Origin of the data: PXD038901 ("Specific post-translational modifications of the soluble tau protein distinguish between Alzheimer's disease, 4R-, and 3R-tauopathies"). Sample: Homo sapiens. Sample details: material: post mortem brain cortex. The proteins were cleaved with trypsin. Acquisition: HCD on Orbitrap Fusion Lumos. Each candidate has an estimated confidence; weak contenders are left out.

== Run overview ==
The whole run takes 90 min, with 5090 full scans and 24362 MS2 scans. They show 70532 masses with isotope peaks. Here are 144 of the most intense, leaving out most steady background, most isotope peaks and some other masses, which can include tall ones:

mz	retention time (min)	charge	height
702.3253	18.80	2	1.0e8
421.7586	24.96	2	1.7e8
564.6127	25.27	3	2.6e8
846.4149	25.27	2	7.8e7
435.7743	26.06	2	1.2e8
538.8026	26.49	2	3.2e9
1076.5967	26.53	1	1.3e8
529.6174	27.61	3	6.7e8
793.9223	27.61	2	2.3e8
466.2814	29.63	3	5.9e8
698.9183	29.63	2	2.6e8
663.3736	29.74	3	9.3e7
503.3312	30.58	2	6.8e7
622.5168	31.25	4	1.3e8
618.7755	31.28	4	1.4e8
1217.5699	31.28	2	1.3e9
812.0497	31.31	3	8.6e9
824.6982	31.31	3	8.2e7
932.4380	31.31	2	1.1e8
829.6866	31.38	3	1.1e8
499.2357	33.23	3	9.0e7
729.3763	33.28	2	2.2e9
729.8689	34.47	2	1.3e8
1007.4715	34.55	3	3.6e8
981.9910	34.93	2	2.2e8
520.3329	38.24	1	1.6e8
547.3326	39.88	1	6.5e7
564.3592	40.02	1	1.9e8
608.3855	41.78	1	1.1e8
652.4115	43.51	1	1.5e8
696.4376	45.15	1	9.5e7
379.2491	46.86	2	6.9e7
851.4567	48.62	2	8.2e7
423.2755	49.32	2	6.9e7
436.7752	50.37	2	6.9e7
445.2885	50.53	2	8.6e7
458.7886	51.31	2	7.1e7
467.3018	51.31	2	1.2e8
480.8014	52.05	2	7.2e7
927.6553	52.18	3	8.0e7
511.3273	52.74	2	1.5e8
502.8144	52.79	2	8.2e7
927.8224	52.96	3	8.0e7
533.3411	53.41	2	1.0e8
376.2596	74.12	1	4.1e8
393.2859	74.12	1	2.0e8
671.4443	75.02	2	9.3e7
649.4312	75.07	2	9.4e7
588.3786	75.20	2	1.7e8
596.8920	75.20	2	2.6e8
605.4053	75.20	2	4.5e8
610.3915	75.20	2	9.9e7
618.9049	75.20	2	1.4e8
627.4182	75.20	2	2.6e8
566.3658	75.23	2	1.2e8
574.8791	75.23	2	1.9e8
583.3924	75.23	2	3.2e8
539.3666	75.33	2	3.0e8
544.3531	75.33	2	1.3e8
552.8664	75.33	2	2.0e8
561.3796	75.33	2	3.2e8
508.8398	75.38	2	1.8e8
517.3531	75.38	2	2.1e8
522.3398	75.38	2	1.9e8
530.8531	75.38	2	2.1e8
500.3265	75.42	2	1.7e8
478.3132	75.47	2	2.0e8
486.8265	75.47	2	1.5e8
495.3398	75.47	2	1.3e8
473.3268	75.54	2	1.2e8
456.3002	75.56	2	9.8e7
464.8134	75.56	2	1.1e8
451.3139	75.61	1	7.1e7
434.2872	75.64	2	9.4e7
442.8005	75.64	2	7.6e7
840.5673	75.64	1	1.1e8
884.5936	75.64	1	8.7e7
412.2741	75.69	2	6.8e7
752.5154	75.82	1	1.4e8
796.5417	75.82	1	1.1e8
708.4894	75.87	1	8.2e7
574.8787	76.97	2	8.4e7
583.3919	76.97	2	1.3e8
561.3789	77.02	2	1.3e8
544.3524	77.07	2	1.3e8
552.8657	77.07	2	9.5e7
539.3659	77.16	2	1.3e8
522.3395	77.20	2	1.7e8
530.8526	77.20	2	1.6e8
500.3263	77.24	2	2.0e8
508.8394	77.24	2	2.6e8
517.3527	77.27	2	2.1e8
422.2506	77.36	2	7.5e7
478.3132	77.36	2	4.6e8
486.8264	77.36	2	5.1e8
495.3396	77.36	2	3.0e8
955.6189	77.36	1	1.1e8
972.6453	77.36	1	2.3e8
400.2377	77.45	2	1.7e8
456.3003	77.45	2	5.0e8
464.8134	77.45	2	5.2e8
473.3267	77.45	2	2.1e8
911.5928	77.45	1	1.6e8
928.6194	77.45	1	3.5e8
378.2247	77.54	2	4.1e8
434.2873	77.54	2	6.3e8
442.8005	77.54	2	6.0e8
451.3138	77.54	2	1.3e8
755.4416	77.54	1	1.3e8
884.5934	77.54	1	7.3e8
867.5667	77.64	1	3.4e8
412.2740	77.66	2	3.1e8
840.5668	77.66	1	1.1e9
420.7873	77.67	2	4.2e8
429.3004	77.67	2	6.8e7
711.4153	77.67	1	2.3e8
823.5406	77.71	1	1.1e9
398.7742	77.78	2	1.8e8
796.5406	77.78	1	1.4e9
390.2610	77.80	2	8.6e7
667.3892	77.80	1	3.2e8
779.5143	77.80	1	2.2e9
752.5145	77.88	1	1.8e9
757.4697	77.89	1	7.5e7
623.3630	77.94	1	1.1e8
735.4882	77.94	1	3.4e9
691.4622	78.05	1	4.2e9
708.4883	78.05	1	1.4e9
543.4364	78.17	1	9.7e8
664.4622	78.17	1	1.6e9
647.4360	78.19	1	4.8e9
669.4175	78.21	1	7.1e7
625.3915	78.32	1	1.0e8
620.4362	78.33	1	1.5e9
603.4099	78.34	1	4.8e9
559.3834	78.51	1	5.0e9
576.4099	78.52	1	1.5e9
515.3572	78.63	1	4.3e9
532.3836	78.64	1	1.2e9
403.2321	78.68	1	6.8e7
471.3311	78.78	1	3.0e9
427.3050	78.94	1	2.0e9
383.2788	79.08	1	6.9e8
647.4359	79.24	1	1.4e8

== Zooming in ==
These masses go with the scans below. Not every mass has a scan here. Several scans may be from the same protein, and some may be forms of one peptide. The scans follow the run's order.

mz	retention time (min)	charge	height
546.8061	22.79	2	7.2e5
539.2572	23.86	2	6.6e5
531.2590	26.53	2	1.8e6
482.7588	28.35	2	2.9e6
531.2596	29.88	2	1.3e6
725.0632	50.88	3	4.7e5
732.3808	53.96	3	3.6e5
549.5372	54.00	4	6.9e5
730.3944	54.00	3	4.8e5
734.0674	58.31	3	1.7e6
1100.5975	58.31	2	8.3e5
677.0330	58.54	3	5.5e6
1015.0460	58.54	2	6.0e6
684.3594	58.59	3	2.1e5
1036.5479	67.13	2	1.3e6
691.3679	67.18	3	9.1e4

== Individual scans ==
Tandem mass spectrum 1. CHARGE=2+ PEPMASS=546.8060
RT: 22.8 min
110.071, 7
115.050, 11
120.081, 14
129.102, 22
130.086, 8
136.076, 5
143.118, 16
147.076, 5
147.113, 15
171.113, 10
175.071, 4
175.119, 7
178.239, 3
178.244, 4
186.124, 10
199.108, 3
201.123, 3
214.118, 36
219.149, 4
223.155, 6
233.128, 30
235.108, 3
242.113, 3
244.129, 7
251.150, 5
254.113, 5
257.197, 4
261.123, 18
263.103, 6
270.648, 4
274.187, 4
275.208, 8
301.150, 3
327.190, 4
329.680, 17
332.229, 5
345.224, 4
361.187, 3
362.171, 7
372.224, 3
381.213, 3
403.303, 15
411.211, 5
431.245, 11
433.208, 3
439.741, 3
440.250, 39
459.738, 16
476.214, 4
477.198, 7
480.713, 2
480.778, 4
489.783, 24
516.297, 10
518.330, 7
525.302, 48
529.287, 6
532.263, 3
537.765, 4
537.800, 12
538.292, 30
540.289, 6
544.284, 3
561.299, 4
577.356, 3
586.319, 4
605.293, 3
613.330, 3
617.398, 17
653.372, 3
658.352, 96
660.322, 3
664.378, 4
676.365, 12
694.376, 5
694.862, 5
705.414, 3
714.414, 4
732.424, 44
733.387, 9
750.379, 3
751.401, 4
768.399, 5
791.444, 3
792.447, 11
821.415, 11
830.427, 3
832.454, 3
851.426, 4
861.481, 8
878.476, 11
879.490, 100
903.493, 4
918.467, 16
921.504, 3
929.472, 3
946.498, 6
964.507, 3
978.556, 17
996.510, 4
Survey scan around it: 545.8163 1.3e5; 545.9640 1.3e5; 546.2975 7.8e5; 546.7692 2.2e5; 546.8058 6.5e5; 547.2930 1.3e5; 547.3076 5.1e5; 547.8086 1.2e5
Peak identities: y1 at 147.113; y2 at 275.208; y3 at 403.303; y4 at 518.330; y5 at 617.398; y6 at 732.424; y7 at 879.490; y7 2+ at 440.250; y8 at 978.556; y8 2+ at 489.783; b1 at 115.050; b2 at 214.118; b3 at 361.187; b4 at 476.214; b8 at 946.498; y1-H2O at 129.102; y1-NH3 at 130.086; y2-H2O at 257.197; y6-H2O at 714.414; y7-H2O at 861.481; y7-H2O 2+ at 431.245; y8-H2O 2+ at 480.778; b8-NH3 at 929.472; a2 at 186.124; precursor-H2O 2+ at 537.800; precursor-NH3 2+ at 538.292; int. FD-CO at 235.108; int. DK at 244.129; int. FD at 263.103; int. VFD at 362.171; int. DKK at 372.224; int. FDVD at 477.198; imm(F) at 120.081
Peptide candidates:
1. (+43.01)-AVFDVDKKK (confidence 0.85)
2. another sequence or form (confidence 0.15)
Source protein: Succinyl-CoA:3-ketoacid coenzyme A transferase 1, mitochondrial (OXCT1, P55809)

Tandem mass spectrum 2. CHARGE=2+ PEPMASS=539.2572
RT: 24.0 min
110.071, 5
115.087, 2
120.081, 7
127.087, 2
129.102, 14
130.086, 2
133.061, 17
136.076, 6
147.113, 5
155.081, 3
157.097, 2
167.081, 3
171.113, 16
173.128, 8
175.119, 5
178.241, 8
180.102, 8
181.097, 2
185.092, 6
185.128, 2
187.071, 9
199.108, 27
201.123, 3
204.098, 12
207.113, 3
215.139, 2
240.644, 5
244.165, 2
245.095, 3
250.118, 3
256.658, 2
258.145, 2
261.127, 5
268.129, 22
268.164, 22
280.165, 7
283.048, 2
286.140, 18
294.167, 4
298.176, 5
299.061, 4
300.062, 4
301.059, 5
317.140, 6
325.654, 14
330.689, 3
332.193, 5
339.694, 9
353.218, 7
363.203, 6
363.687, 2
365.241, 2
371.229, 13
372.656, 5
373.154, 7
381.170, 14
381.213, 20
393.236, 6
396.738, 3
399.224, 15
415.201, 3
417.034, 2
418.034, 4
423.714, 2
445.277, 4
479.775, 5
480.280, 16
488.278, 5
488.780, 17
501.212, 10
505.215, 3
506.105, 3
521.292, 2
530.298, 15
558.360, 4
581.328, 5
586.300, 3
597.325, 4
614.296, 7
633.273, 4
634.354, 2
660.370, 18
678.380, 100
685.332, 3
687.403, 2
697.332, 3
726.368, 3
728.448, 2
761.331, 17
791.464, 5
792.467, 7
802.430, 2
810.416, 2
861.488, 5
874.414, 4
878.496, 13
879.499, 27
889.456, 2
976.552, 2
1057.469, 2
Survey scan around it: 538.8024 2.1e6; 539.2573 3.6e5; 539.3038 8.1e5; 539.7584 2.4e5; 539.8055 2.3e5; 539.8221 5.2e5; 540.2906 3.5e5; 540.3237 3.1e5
Peak identities: y1 at 133.061; y2 at 204.098; b2 at 261.127; b4 at 505.215; b5 at 633.273; b6 at 761.331; b7 at 874.414; y2-NH3 at 187.071; b6-CH4SO at 697.332; b7-CH4SO at 810.416
Peptide candidates:
1. LM(+15.99)PM(+15.99)QQIAN (confidence 0.90)
Source protein: Succinyl-CoA:3-ketoacid coenzyme A transferase 1, mitochondrial (OXCT1, P55809)
Looks chimeric with: RHVFGESDELIGQK (3+, m/z 538.95): y1 at 147.113; b2 at 294.167; y3 at 332.193; b3 at 393.236; y4 at 445.277; y5 at 558.360; b5 at 597.325; y6 at 687.403; b6 at 726.368; y7 at 802.430; y8 at 889.456; b9 at 1057.469

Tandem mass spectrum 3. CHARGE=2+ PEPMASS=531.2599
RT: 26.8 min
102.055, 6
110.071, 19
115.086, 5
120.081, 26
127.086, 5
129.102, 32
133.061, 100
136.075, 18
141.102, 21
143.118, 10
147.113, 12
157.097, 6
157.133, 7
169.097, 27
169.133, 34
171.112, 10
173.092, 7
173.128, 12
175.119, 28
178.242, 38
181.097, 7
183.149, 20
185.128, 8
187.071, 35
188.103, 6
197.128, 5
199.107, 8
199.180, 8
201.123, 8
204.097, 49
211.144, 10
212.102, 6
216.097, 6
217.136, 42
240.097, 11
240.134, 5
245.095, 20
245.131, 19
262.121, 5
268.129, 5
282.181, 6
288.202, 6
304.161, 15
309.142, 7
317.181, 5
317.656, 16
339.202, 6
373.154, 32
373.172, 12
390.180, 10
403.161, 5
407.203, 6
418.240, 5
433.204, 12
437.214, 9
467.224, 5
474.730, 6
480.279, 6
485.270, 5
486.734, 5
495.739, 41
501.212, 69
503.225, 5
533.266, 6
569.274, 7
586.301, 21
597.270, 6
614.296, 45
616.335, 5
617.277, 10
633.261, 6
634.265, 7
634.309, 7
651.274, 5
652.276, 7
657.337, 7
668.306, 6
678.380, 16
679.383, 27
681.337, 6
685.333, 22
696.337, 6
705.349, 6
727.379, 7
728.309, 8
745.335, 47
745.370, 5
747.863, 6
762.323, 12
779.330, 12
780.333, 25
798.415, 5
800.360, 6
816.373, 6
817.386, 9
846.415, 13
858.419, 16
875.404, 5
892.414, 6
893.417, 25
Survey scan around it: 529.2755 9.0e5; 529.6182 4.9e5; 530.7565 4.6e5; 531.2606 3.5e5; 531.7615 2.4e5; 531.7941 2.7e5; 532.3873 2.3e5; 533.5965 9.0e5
Relative to scan 2, this peptide measures about 15.99 Da lighter. Shared peaks include scan 2's y1 and y2. Shifted by that mass: that scan's b2 to 245.131, b5 to 617.277, b6 to 745.335, b7 to 858.419.
Peak identities: y1 at 133.061; y2 at 204.097; y3 at 317.181; y7 at 817.386; b2 at 245.131; b5 at 617.277; b6 at 745.335; b7 at 858.419; y2-NH3 at 187.071; y7-NH3 at 800.360; b6-CH4SO at 681.337; b6-NH3 at 728.309; a2 at 217.136; int. PM(+15.99)Q at 373.154; int. PM(+15.99)QQ at 501.212; int. PM(+15.99)QQI at 614.296; int. PM(+15.99)QQIA at 685.333
Peptide candidates:
1. LMPM(+15.99)QQIAN (confidence 0.99)
Source protein: Succinyl-CoA:3-ketoacid coenzyme A transferase 1, mitochondrial (OXCT1, P55809)

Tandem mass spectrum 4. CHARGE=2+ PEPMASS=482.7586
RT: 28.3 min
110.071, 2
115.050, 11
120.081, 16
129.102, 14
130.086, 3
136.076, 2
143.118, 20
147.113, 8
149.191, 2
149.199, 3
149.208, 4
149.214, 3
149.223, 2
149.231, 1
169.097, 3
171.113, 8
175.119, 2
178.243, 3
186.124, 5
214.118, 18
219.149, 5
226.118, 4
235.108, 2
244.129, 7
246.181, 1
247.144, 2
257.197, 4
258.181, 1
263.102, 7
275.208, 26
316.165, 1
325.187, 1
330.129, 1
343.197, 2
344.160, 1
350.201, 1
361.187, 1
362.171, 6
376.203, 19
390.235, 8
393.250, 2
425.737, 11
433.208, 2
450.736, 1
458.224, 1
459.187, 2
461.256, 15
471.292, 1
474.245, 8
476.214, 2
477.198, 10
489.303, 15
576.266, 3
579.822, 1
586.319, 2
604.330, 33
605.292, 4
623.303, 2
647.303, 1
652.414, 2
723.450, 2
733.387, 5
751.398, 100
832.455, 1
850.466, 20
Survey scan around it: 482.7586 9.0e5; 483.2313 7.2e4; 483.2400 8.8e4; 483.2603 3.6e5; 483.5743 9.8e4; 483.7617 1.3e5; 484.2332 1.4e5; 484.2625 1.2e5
Against scan 1, this peptide measures about 128.09 Da lighter. Shared peaks include that scan's b1, b2, b3, b4, y1 and y2. Moved by the same mass, divided by the ion's charge: scan 1's y4 to 390.235 (y3 here), y5 to 489.303 (y4 here), y6 to 604.330 (y5 here), y7 to 751.398 (y6 here), y7 2+ to 376.203 (y6 2+ here).
Peak identities: y1 at 147.113; y2 at 275.208; y3 at 390.235; y4 at 489.303; y5 at 604.330; y6 at 751.398; y6 2+ at 376.203; y7 at 850.466; y7 2+ at 425.737; b1 at 115.050; b2 at 214.118; b3 at 361.187; b4 at 476.214; y1-H2O at 129.102; y1-NH3 at 130.086; y2-H2O at 257.197; y2-NH3 at 258.181; y4-H2O at 471.292; y5-H2O at 586.319; y6-H2O at 733.387; y7-H2O at 832.455; a2 at 186.124; precursor-NH3 2+ at 474.245; int. VF-CO at 219.149; int. FD-CO at 235.108; int. DK at 244.129; int. VF at 247.144; int. FD at 263.102; int. DVD at 330.129; int. VDK at 343.197; int. VFD at 362.171; int. DVDK at 458.224; int. FDVD at 477.198; imm(F) at 120.081
Peptide candidates:
1. (+43.01)-AVFDVDKK (confidence 0.80)
2. another sequence or form (confidence 0.20)
Source protein: Succinyl-CoA:3-ketoacid coenzyme A transferase 1, mitochondrial (OXCT1, P55809), if the peptide is right

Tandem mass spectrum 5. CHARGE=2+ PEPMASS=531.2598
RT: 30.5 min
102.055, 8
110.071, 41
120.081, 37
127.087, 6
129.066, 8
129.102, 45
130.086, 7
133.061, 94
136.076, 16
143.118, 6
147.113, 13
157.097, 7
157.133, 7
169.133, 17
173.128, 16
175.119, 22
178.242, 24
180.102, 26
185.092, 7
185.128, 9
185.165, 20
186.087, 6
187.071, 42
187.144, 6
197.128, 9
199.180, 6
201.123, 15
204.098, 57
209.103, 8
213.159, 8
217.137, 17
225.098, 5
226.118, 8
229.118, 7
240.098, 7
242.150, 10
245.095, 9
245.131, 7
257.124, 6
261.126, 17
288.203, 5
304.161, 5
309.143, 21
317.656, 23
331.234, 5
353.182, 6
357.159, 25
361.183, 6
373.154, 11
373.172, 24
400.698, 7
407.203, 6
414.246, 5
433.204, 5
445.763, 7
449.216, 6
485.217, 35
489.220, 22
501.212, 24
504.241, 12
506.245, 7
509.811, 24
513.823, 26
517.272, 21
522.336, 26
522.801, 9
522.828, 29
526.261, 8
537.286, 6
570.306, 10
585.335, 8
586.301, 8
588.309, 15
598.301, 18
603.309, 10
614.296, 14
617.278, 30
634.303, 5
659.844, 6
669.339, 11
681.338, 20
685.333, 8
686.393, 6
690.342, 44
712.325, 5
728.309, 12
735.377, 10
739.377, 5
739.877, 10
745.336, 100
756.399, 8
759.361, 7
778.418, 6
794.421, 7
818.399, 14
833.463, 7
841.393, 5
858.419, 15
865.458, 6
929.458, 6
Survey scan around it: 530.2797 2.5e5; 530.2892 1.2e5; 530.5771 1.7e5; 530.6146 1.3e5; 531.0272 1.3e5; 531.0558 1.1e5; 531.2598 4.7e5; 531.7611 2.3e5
The same precursor as scan 3, but 4 min later. The peaks in common include that scan's b2, b5, b6, b7, y1 and y2.
Peak identities: y1 at 133.061; y2 at 204.098; b2 at 245.131; b4 at 489.220; b5 at 617.278; b6 at 745.336; b7 at 858.419; b8 at 929.458; y2-H2O at 186.087; y2-NH3 at 187.071; b6-CH4SO at 681.338; b6-NH3 at 728.309; b7-CH4SO at 794.421; b7-NH3 at 841.393; b8-CH4SO at 865.458; a2 at 217.137; int. PM(+15.99)Q at 373.154; int. PM(+15.99)QQ at 501.212; int. PM(+15.99)QQI at 614.296; int. PM(+15.99)QQIA at 685.333
Peptide candidates:
1. LMPM(+15.99)QQIAN (confidence 0.60)
2. LM(+15.99)PMQQIAN (confidence 0.35)
The peaks do not settle the modification site.
Source protein: Succinyl-CoA:3-ketoacid coenzyme A transferase 1, mitochondrial (OXCT1, P55809)

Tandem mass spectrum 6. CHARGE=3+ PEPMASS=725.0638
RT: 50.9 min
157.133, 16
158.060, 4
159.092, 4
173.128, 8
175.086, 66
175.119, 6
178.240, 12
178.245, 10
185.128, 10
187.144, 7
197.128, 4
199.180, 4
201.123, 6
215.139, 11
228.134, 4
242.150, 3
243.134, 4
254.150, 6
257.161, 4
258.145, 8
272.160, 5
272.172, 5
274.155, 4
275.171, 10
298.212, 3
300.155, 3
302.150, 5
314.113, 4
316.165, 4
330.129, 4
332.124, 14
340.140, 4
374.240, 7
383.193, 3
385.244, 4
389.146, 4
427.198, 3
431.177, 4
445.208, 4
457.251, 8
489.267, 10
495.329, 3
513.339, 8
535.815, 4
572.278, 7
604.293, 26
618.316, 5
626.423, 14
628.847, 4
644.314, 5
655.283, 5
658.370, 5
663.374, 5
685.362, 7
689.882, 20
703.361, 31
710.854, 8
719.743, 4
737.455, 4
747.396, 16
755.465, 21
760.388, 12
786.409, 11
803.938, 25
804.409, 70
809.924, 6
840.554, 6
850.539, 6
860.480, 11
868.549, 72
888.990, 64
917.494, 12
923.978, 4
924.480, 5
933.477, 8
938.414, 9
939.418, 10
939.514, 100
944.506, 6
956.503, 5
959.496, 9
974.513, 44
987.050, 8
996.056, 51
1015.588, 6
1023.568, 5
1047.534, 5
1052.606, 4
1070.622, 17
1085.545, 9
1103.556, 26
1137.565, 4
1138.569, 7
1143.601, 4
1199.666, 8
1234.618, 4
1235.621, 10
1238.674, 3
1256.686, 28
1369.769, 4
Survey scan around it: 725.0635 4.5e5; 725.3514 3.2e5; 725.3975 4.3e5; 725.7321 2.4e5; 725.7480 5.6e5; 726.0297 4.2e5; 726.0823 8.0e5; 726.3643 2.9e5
Peak identities: y2 at 275.171; y3 at 374.240; y4 at 489.267; y5 at 604.293; y6 at 703.361; y7 at 804.409; y8 at 917.494; y9 at 974.513; y10 at 1103.556; b5 at 513.339; b6 at 626.423; b7 at 755.465; b8 at 868.549; b9 at 1070.622; b9 2+ at 535.815; b10 at 1199.666; b11 at 1256.686; b11 2+ at 628.847; b12 at 1369.769; y2-H2O at 257.161; y2-NH3 at 258.145; y9-H2O at 956.503; y10-H2O at 1085.545; y11-H2O 2+ at 644.314; b5-H2O at 495.329; b7-H2O at 737.455; b8-H2O at 850.539; b9-H2O at 1052.606; b11-H2O at 1238.674; a8 at 840.554; int. TV-CO at 173.128; int. LT-CO at 187.144; int. LT-H2O at 197.128; int. TV at 201.123; int. LT at 215.139; int. VQ at 228.134; int. IE at 243.134; int. GLT-H2O at 254.150; int. GLT at 272.160; int. EGL at 300.155; int. W(+15.99)E-H2O at 314.113; int. LW(+15.99) at 316.165; int. VDD at 330.129; int. W(+15.99)E at 332.124; int. GLTL at 385.244; int. W(+15.99)EG at 389.146; int. ELW(+15.99)-H2O at 427.198; int. TVDD at 431.177; int. ELW(+15.99) at 445.208; imm(W) at 159.092
Peptide candidates:
1. KGLTLIELW(+15.99)EGLTVDDVQK (confidence 0.90)
Source protein: Succinyl-CoA:3-ketoacid coenzyme A transferase 1, mitochondrial (OXCT1, P55809)

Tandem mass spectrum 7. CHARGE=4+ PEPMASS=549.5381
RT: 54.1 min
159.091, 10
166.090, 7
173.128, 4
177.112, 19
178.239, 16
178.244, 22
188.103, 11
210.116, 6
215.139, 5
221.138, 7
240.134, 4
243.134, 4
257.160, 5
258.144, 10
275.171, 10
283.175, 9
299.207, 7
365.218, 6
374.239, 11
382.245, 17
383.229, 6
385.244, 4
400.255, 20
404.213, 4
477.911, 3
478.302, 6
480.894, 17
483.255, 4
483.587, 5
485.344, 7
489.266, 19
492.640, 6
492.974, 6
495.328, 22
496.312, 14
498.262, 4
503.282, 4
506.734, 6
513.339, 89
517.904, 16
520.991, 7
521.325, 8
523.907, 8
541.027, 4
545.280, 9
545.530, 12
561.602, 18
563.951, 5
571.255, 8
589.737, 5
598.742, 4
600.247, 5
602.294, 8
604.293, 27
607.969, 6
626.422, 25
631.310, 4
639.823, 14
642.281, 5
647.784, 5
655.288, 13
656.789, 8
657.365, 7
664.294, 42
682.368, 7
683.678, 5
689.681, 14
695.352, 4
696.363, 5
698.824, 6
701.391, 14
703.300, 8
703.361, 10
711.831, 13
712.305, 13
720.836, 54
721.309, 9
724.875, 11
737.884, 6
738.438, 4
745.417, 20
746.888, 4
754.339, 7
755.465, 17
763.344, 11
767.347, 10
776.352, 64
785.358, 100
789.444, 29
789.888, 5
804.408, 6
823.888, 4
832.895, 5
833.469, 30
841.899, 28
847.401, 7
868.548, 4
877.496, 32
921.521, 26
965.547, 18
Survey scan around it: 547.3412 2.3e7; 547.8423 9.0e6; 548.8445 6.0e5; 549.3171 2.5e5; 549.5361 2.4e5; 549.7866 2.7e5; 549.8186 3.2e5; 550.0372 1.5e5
Relative to scan 6, the neutral mass is about 21.95 Da heavier. Shared peaks include scan 6's b7, b8, y2, y3, y4, y5, y6 and y7. Shifted by that mass, divided by the ion's charge: scan 6's b11 2+ to 639.823.
Peak identities: y2 at 275.171; y3 at 374.239; y4 at 489.266; y5 at 604.293; y6 at 703.361; y7 at 804.408; y10 2+ at 571.255; y11 2+ at 664.294; y12 2+ at 720.836; y13 2+ at 785.358; y14 2+ at 841.899; b3 at 299.207; b4 at 400.255; b5 at 513.339; b6 at 626.422; b7 at 755.465; b8 at 868.548; b11 2+ at 639.823; b12 2+ at 696.363; b13 2+ at 746.888; y2-H2O at 257.160; y2-NH3 at 258.144; y11-H2O 2+ at 655.288; y12-H2O 2+ at 711.831; y13-H2O 2+ at 776.352; y14-H2O 2+ at 832.895; b4-H2O at 382.245; b4-NH3 at 383.229; b5-H2O at 495.328; b5-NH3 at 496.312; b7-NH3 at 738.438; b11-NH3 2+ at 631.310; b13-H2O 2+ at 737.884; a5 at 485.344; precursor-NH3 4+ at 545.280; int. LT at 215.139; int. IE at 243.134; int. GLTL at 385.244; imm(W) at 159.091; precursor-NH3 4+ isotope at 545.530
Peptide candidates:
1. KGLTLIELWEGLTVDDVQK plus a calcium ion in place of two protons (+37.947 Da), site not determined (confidence 0.90)
Source protein: Succinyl-CoA:3-ketoacid coenzyme A transferase 1, mitochondrial (OXCT1, P55809)

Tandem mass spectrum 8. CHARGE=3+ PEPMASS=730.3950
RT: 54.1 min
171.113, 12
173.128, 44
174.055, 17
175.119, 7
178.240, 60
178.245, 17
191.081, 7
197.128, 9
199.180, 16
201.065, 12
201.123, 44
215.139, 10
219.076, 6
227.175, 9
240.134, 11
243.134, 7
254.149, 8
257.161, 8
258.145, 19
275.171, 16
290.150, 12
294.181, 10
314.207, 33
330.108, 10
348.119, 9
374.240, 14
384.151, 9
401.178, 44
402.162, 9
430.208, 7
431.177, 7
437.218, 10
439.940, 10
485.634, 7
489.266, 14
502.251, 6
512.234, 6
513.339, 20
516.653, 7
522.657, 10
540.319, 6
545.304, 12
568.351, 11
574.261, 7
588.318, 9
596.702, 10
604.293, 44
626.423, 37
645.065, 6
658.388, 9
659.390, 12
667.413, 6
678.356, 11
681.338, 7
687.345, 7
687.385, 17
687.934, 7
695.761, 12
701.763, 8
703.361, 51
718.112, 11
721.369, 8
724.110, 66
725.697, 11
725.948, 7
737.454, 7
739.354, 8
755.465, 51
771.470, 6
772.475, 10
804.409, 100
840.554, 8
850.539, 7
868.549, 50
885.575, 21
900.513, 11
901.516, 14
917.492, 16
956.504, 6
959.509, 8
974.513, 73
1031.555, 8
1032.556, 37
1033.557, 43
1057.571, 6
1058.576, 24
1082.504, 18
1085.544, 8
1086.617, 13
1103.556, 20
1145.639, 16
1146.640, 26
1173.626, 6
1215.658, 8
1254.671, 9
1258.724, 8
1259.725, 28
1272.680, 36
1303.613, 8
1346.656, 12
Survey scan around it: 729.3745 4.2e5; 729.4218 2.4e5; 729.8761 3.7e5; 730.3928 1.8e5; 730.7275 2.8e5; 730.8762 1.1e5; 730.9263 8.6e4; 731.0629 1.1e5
Relative to scan 7, this peptide measures about 5.96 Da lighter. The peaks in common include scan 7's b7, b8, y2, y3, y4, y5, y6 and y7.
Peak identities: y2 at 275.171; y3 at 374.240; y4 at 489.266; y5 at 604.293; y6 at 703.361; y7 at 804.409; y8 at 917.492; y9 at 974.513; y10 at 1103.556; b5 at 513.339; b6 at 626.423; b7 at 755.465; b8 at 868.549; b9 at 1086.617; b10 at 1215.658; b11 at 1272.680; y2-H2O at 257.161; y2-NH3 at 258.145; y9-H2O at 956.504; y10-H2O at 1085.544; y11-H2O at 1303.613; b7-H2O at 737.454; b8-H2O at 850.539; b11-H2O at 1254.671; a8 at 840.554; int. LTV at 314.207; int. TVDD at 431.177
Peptide candidates:
1. KGLTLIELW(+31.99)EGLTVDDVQK (confidence 0.90)
Source protein: Succinyl-CoA:3-ketoacid coenzyme A transferase 1, mitochondrial (OXCT1, P55809)

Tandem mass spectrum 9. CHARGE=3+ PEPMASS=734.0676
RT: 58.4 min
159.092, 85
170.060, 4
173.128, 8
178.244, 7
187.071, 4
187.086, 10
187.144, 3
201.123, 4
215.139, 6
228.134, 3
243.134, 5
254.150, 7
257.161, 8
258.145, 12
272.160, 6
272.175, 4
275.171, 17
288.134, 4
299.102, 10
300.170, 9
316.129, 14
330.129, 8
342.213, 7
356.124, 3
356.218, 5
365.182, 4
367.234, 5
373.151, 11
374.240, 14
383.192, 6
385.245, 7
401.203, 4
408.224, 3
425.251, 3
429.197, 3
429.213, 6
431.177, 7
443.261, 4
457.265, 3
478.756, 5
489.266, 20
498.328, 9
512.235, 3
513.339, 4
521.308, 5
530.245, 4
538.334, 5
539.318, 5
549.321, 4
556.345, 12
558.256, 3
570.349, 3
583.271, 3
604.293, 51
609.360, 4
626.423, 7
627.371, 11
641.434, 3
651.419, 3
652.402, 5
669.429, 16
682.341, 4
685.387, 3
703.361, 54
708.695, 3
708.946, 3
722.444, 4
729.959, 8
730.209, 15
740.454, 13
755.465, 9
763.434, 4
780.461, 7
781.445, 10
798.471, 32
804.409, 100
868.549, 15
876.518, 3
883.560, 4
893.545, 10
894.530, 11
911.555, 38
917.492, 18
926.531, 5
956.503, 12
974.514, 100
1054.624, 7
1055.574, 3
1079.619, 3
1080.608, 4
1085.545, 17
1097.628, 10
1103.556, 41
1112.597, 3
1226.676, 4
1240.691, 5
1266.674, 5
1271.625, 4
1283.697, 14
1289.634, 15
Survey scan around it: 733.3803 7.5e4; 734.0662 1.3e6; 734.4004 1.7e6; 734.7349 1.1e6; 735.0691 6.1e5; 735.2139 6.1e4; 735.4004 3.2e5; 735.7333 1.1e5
Compared with scan 7, the neutral mass is about 5.06 Da heavier. Recurring here: scan 7's y2, y3, y4, y5, y6 and y7.
Peak identities: y2 at 275.171; y3 at 374.240; y4 at 489.266; y5 at 604.293; y6 at 703.361; y7 at 804.409; y8 at 917.492; y9 at 974.514; y10 at 1103.556; y11 at 1289.634; b3 at 342.213; b4 at 443.261; b5 at 556.345; b6 at 669.429; b7 at 798.471; b8 at 911.555; b9 at 1097.628; b9 2+ at 549.321; b10 at 1226.676; b11 at 1283.697; y2-H2O at 257.161; y2-NH3 at 258.145; y9-H2O at 956.503; y9-H2O 2+ at 478.756; y10-H2O at 1085.545; y11-H2O at 1271.625; b4-H2O at 425.251; b5-H2O at 538.334; b5-NH3 at 539.318; b6-H2O at 651.419; b6-NH3 at 652.402; b7-H2O at 780.461; b7-NH3 at 781.445; b8-H2O at 893.545; b8-NH3 at 894.530; b9-H2O at 1079.619; b9-NH3 at 1080.608; b11-NH3 at 1266.674; a6 at 641.434; a8 at 883.560; int. TV-CO at 173.128; int. EG at 187.071; int. LT-CO at 187.144; int. TV at 201.123; int. LT at 215.139; int. VQ at 228.134; int. IE at 243.134; int. GLT-H2O at 254.150; int. GLT at 272.160; int. LW-CO at 272.175; int. WE-CO at 288.134; int. LW at 300.170; int. WE at 316.129; int. VDD at 330.129; int. LIE at 356.218; int. WEG at 373.151; int. GLTL at 385.245; int. EGLT at 401.203; int. VDDV at 429.197; int. ELW at 429.213; int. TVDD at 431.177; int. TLIE at 457.265; int. ELWE at 558.256; imm(W) at 159.092
Peptide candidates:
1. (+43.01)-KGLTLIELWEGLTVDDVQK (confidence 0.85)
2. another sequence or form (confidence 0.15)
Source protein: Succinyl-CoA:3-ketoacid coenzyme A transferase 1, mitochondrial (OXCT1, P55809)

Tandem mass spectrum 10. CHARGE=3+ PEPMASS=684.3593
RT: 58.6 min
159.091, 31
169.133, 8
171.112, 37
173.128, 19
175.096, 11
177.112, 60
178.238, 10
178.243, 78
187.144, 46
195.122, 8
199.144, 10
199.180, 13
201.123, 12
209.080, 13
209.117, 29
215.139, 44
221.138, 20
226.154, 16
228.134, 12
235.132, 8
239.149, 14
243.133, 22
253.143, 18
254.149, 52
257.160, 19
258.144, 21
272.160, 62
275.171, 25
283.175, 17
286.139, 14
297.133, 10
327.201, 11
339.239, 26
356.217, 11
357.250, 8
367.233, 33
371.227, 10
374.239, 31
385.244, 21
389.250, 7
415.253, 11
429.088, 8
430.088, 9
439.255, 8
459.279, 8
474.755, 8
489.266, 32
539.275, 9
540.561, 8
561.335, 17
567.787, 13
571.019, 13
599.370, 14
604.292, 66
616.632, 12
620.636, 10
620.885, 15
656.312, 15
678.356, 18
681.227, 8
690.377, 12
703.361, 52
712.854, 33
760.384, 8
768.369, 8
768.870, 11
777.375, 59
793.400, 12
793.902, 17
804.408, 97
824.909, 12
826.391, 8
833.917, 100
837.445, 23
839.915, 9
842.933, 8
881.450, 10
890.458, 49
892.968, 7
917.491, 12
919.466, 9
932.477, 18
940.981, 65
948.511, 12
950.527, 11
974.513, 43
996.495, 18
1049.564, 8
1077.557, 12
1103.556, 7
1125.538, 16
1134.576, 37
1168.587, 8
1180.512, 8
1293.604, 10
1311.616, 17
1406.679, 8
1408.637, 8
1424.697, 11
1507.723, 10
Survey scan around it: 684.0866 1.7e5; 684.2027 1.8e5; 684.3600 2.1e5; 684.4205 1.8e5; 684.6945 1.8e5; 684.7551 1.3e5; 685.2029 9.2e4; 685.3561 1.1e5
Against scan 6, the neutral mass is about 122.11 Da lighter. Recurring here: scan 6's y2, y3, y4, y5, y6, y7, y8 and y9. Shifted by that mass: that scan's b10 to 1077.557 (b9 here), b11 to 1134.576 (b10 here).
Peak identities: y2 at 275.171; y3 at 374.239; y4 at 489.266; y5 at 604.292; y6 at 703.361; y7 at 804.408; y8 at 917.491; y9 at 974.513; y10 at 1125.538; y11 at 1311.616; y11 2+ at 656.312; y12 at 1424.697; y12 2+ at 712.854; y13 2+ at 777.375; y14 2+ at 833.917; y15 2+ at 890.458; y16 2+ at 940.981; b2 at 171.112; b3 at 272.160; b4 at 385.244; b9 at 1077.557; b10 at 1134.576; y2-H2O at 257.160; y2-NH3 at 258.144; y11-H2O at 1293.604; y12-H2O at 1406.679; y13-H2O 2+ at 768.369; y14-H2O 2+ at 824.909; y15-H2O 2+ at 881.450; y16-NH3 2+ at 932.477; b3-H2O at 254.149; b4-H2O at 367.233; a4 at 357.250; a9 at 1049.564; precursor-H2O 3+ at 678.356; int. TV-CO at 173.128; int. LT-CO at 187.144; int. TV at 201.123; int. LT at 215.139; int. VQ at 228.134; int. IE at 243.133; int. LIE at 356.217; int. GLTV at 371.227; imm(W) at 159.091; y13-H2O 2+ isotope at 768.870
Peptide candidates:
1. GLTLIELWEGLTVDDVQK plus a sodium ion in place of a proton (+21.982 Da), site not determined (confidence 0.90)
Source protein: Succinyl-CoA:3-ketoacid coenzyme A transferase 1, mitochondrial (OXCT1, P55809)

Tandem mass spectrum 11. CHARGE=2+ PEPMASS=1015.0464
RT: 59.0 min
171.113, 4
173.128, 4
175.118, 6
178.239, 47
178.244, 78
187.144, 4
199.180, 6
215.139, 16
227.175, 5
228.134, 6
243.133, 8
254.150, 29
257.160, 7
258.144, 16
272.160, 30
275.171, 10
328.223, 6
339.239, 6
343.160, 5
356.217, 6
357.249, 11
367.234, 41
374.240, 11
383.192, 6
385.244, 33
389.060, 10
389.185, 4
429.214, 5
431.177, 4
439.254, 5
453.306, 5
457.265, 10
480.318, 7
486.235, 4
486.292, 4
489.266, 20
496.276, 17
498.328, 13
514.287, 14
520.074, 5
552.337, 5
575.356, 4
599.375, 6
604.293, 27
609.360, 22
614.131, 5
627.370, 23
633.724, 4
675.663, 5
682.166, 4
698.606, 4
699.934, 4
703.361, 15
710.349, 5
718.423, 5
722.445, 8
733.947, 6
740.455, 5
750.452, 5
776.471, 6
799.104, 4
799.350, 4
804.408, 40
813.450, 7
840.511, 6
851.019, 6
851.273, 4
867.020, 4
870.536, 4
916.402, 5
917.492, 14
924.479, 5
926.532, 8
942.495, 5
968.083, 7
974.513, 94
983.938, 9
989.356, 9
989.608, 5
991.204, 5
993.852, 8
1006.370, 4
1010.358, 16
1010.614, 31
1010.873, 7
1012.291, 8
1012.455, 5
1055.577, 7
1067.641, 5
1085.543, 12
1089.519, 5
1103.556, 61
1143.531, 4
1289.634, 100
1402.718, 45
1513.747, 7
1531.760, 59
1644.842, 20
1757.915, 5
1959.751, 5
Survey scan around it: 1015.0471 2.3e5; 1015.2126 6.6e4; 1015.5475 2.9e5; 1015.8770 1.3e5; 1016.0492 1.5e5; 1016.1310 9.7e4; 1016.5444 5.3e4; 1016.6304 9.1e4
Compared with scan 10, this peptide measures about 21.98 Da lighter. Shared peaks include scan 10's y2, y3, y4, y5, y6, y7, y8 and y9. Shifted by that mass: scan 10's b9 to 1055.577, y10 to 1103.556, y11 to 1289.634, y12 to 1402.718.
Peak identities: y2 at 275.171; y3 at 374.240; y4 at 489.266; y5 at 604.293; y6 at 703.361; y7 at 804.408; y8 at 917.492; y9 at 974.513; y10 at 1103.556; y11 at 1289.634; y12 at 1402.718; y13 at 1531.760; y14 at 1644.842; y15 at 1757.915; b2 at 171.113; b3 at 272.160; b4 at 385.244; b5 at 498.328; b6 at 627.370; b7 at 740.455; b8 at 926.532; b9 at 1055.577; y2-H2O at 257.160; y2-NH3 at 258.144; y10-H2O at 1085.543; y13-H2O at 1513.747; b3-H2O at 254.150; b4-H2O at 367.234; b5-H2O at 480.318; b6-H2O at 609.360; b7-H2O at 722.445; a4 at 357.249; a6 at 599.375; int. LT-CO at 187.144; int. LI-CO at 199.180; int. LT at 215.139; int. LI at 227.175; int. VQ at 228.134; int. IE at 243.133; int. LTL at 328.223; int. DVQ at 343.160; int. LIE at 356.217; int. ELW at 429.214; int. TVDD at 431.177; int. TLIE at 457.265; int. LWEG at 486.235
Peptide candidates:
1. GLTLIELWEGLTVDDVQK (confidence 0.99)
Source protein: Succinyl-CoA:3-ketoacid coenzyme A transferase 1, mitochondrial (OXCT1, P55809)

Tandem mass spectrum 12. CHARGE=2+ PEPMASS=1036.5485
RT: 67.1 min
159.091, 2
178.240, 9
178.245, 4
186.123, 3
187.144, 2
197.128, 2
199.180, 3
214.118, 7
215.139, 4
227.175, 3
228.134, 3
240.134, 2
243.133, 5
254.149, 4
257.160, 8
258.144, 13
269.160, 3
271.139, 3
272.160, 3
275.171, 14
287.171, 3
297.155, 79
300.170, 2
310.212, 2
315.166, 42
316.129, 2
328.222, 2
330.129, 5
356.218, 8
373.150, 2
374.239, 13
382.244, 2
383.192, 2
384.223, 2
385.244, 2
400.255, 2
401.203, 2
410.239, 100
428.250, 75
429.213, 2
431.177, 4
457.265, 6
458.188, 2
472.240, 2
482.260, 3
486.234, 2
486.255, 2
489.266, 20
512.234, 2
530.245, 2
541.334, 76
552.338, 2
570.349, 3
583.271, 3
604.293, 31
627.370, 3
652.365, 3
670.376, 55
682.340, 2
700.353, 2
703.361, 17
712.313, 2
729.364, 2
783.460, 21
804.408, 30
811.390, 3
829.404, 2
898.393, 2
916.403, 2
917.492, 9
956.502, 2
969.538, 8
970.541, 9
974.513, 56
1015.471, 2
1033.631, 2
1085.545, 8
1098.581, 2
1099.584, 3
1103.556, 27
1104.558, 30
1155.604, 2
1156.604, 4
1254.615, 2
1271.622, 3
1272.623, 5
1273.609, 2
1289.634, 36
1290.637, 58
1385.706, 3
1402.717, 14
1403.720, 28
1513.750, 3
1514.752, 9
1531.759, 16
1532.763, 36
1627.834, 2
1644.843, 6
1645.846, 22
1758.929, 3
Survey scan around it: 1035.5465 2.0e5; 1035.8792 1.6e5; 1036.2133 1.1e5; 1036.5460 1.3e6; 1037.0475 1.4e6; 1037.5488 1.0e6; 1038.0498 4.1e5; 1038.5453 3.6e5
Relative to scan 11, the neutral mass is about 43.00 Da heavier. Shared peaks include that scan's y7, y8, y9, y10, y11, y12, y13 and y14. Moved by the same mass: scan 11's b2 to 214.118, b3 to 315.166, b4 to 428.250, b5 to 541.334, b6 to 670.376.
Peak identities: y2 at 275.171; y3 at 374.239; y4 at 489.266; y5 at 604.293; y6 at 703.361; y7 at 804.408; y8 at 917.492; y9 at 974.513; y10 at 1103.556; y11 at 1289.634; y12 at 1402.717; y13 at 1531.759; y14 at 1644.843; b2 at 214.118; b3 at 315.166; b4 at 428.250; b5 at 541.334; b6 at 670.376; b7 at 783.460; b8 at 969.538; b9 at 1098.581; b10 at 1155.604; y2-H2O at 257.160; y2-NH3 at 258.144; y4-NH3 at 472.240; y9-H2O at 956.502; y10-H2O at 1085.545; y11-H2O at 1271.622; y13-H2O at 1513.750; b3-H2O at 297.155; b4-H2O at 410.239; b6-H2O at 652.365; a2 at 186.123; a3 at 287.171; a4 at 400.255; int. LT-CO at 187.144; int. LT-H2O at 197.128; int. LI-CO at 199.180; int. LT at 215.139; int. LI at 227.175; int. VQ at 228.134; int. IE at 243.133; int. GLT-H2O at 254.149; int. GLT at 272.160; int. LW at 300.170; int. LTL-H2O at 310.212; int. WE at 316.129; int. LTL at 328.222; int. VDD at 330.129; int. LIE at 356.218; int. WEG at 373.150; int. EGLT at 401.203; int. ELW at 429.213; int. TVDD at 431.177; int. TLIE at 457.265; int. DDVQ at 458.188; int. LWEG at 486.234; imm(W) at 159.091; b8 isotope at 970.541; b9 isotope at 1099.584; y10 isotope at 1104.558
Peptide candidates:
1. (+43.01)-GLTLIELWEGLTVDDVQK (confidence 0.90)
Source protein: Succinyl-CoA:3-ketoacid coenzyme A transferase 1, mitochondrial (OXCT1, P55809)

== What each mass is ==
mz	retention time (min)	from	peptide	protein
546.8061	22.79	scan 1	(+43.01)-AVFDVDKKK	OXCT1
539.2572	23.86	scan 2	LM(+15.99)PM(+15.99)QQIAN	OXCT1
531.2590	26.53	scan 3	LMPM(+15.99)QQIAN	OXCT1
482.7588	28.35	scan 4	(+43.01)-AVFDVDKK (uncertain)	OXCT1, if the peptide is right
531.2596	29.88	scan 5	LMPM(+15.99)QQIAN (site uncertain)	OXCT1
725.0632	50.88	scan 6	KGLTLIELW(+15.99)EGLTVDDVQK	OXCT1
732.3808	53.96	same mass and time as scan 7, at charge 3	KGLTLIELWEGLTVDDVQK plus a calcium ion in place of two protons (+37.947 Da), site not determined	OXCT1
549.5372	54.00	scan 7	KGLTLIELWEGLTVDDVQK with a calcium ion in place of two protons (+37.947 Da) (unlocalised)	OXCT1
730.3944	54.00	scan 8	KGLTLIELW(+31.99)EGLTVDDVQK	OXCT1
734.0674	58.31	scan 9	(+43.01)-KGLTLIELWEGLTVDDVQK	OXCT1
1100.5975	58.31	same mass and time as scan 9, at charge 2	(+43.01)-KGLTLIELWEGLTVDDVQK	OXCT1
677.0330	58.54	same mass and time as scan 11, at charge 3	GLTLIELWEGLTVDDVQK	OXCT1
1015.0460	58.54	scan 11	GLTLIELWEGLTVDDVQK	OXCT1
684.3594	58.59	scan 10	GLTLIELWEGLTVDDVQK and a sodium ion in place of a proton (+21.982 Da), position not fixed by the fragments	OXCT1
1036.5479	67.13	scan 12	(+43.01)-GLTLIELWEGLTVDDVQK	OXCT1
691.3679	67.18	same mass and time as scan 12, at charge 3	(+43.01)-GLTLIELWEGLTVDDVQK	OXCT1

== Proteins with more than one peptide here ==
- Scans 1, 2, 3, 5, 6, 7, 8, 9, 10, 11 and 12: 4 peptides of Succinyl-CoA:3-ketoacid coenzyme A transferase 1, mitochondrial (OXCT1, P55809). These scans cover residues 474-500 and 512-520 of its 520 residues. Scan 4 may belong here too.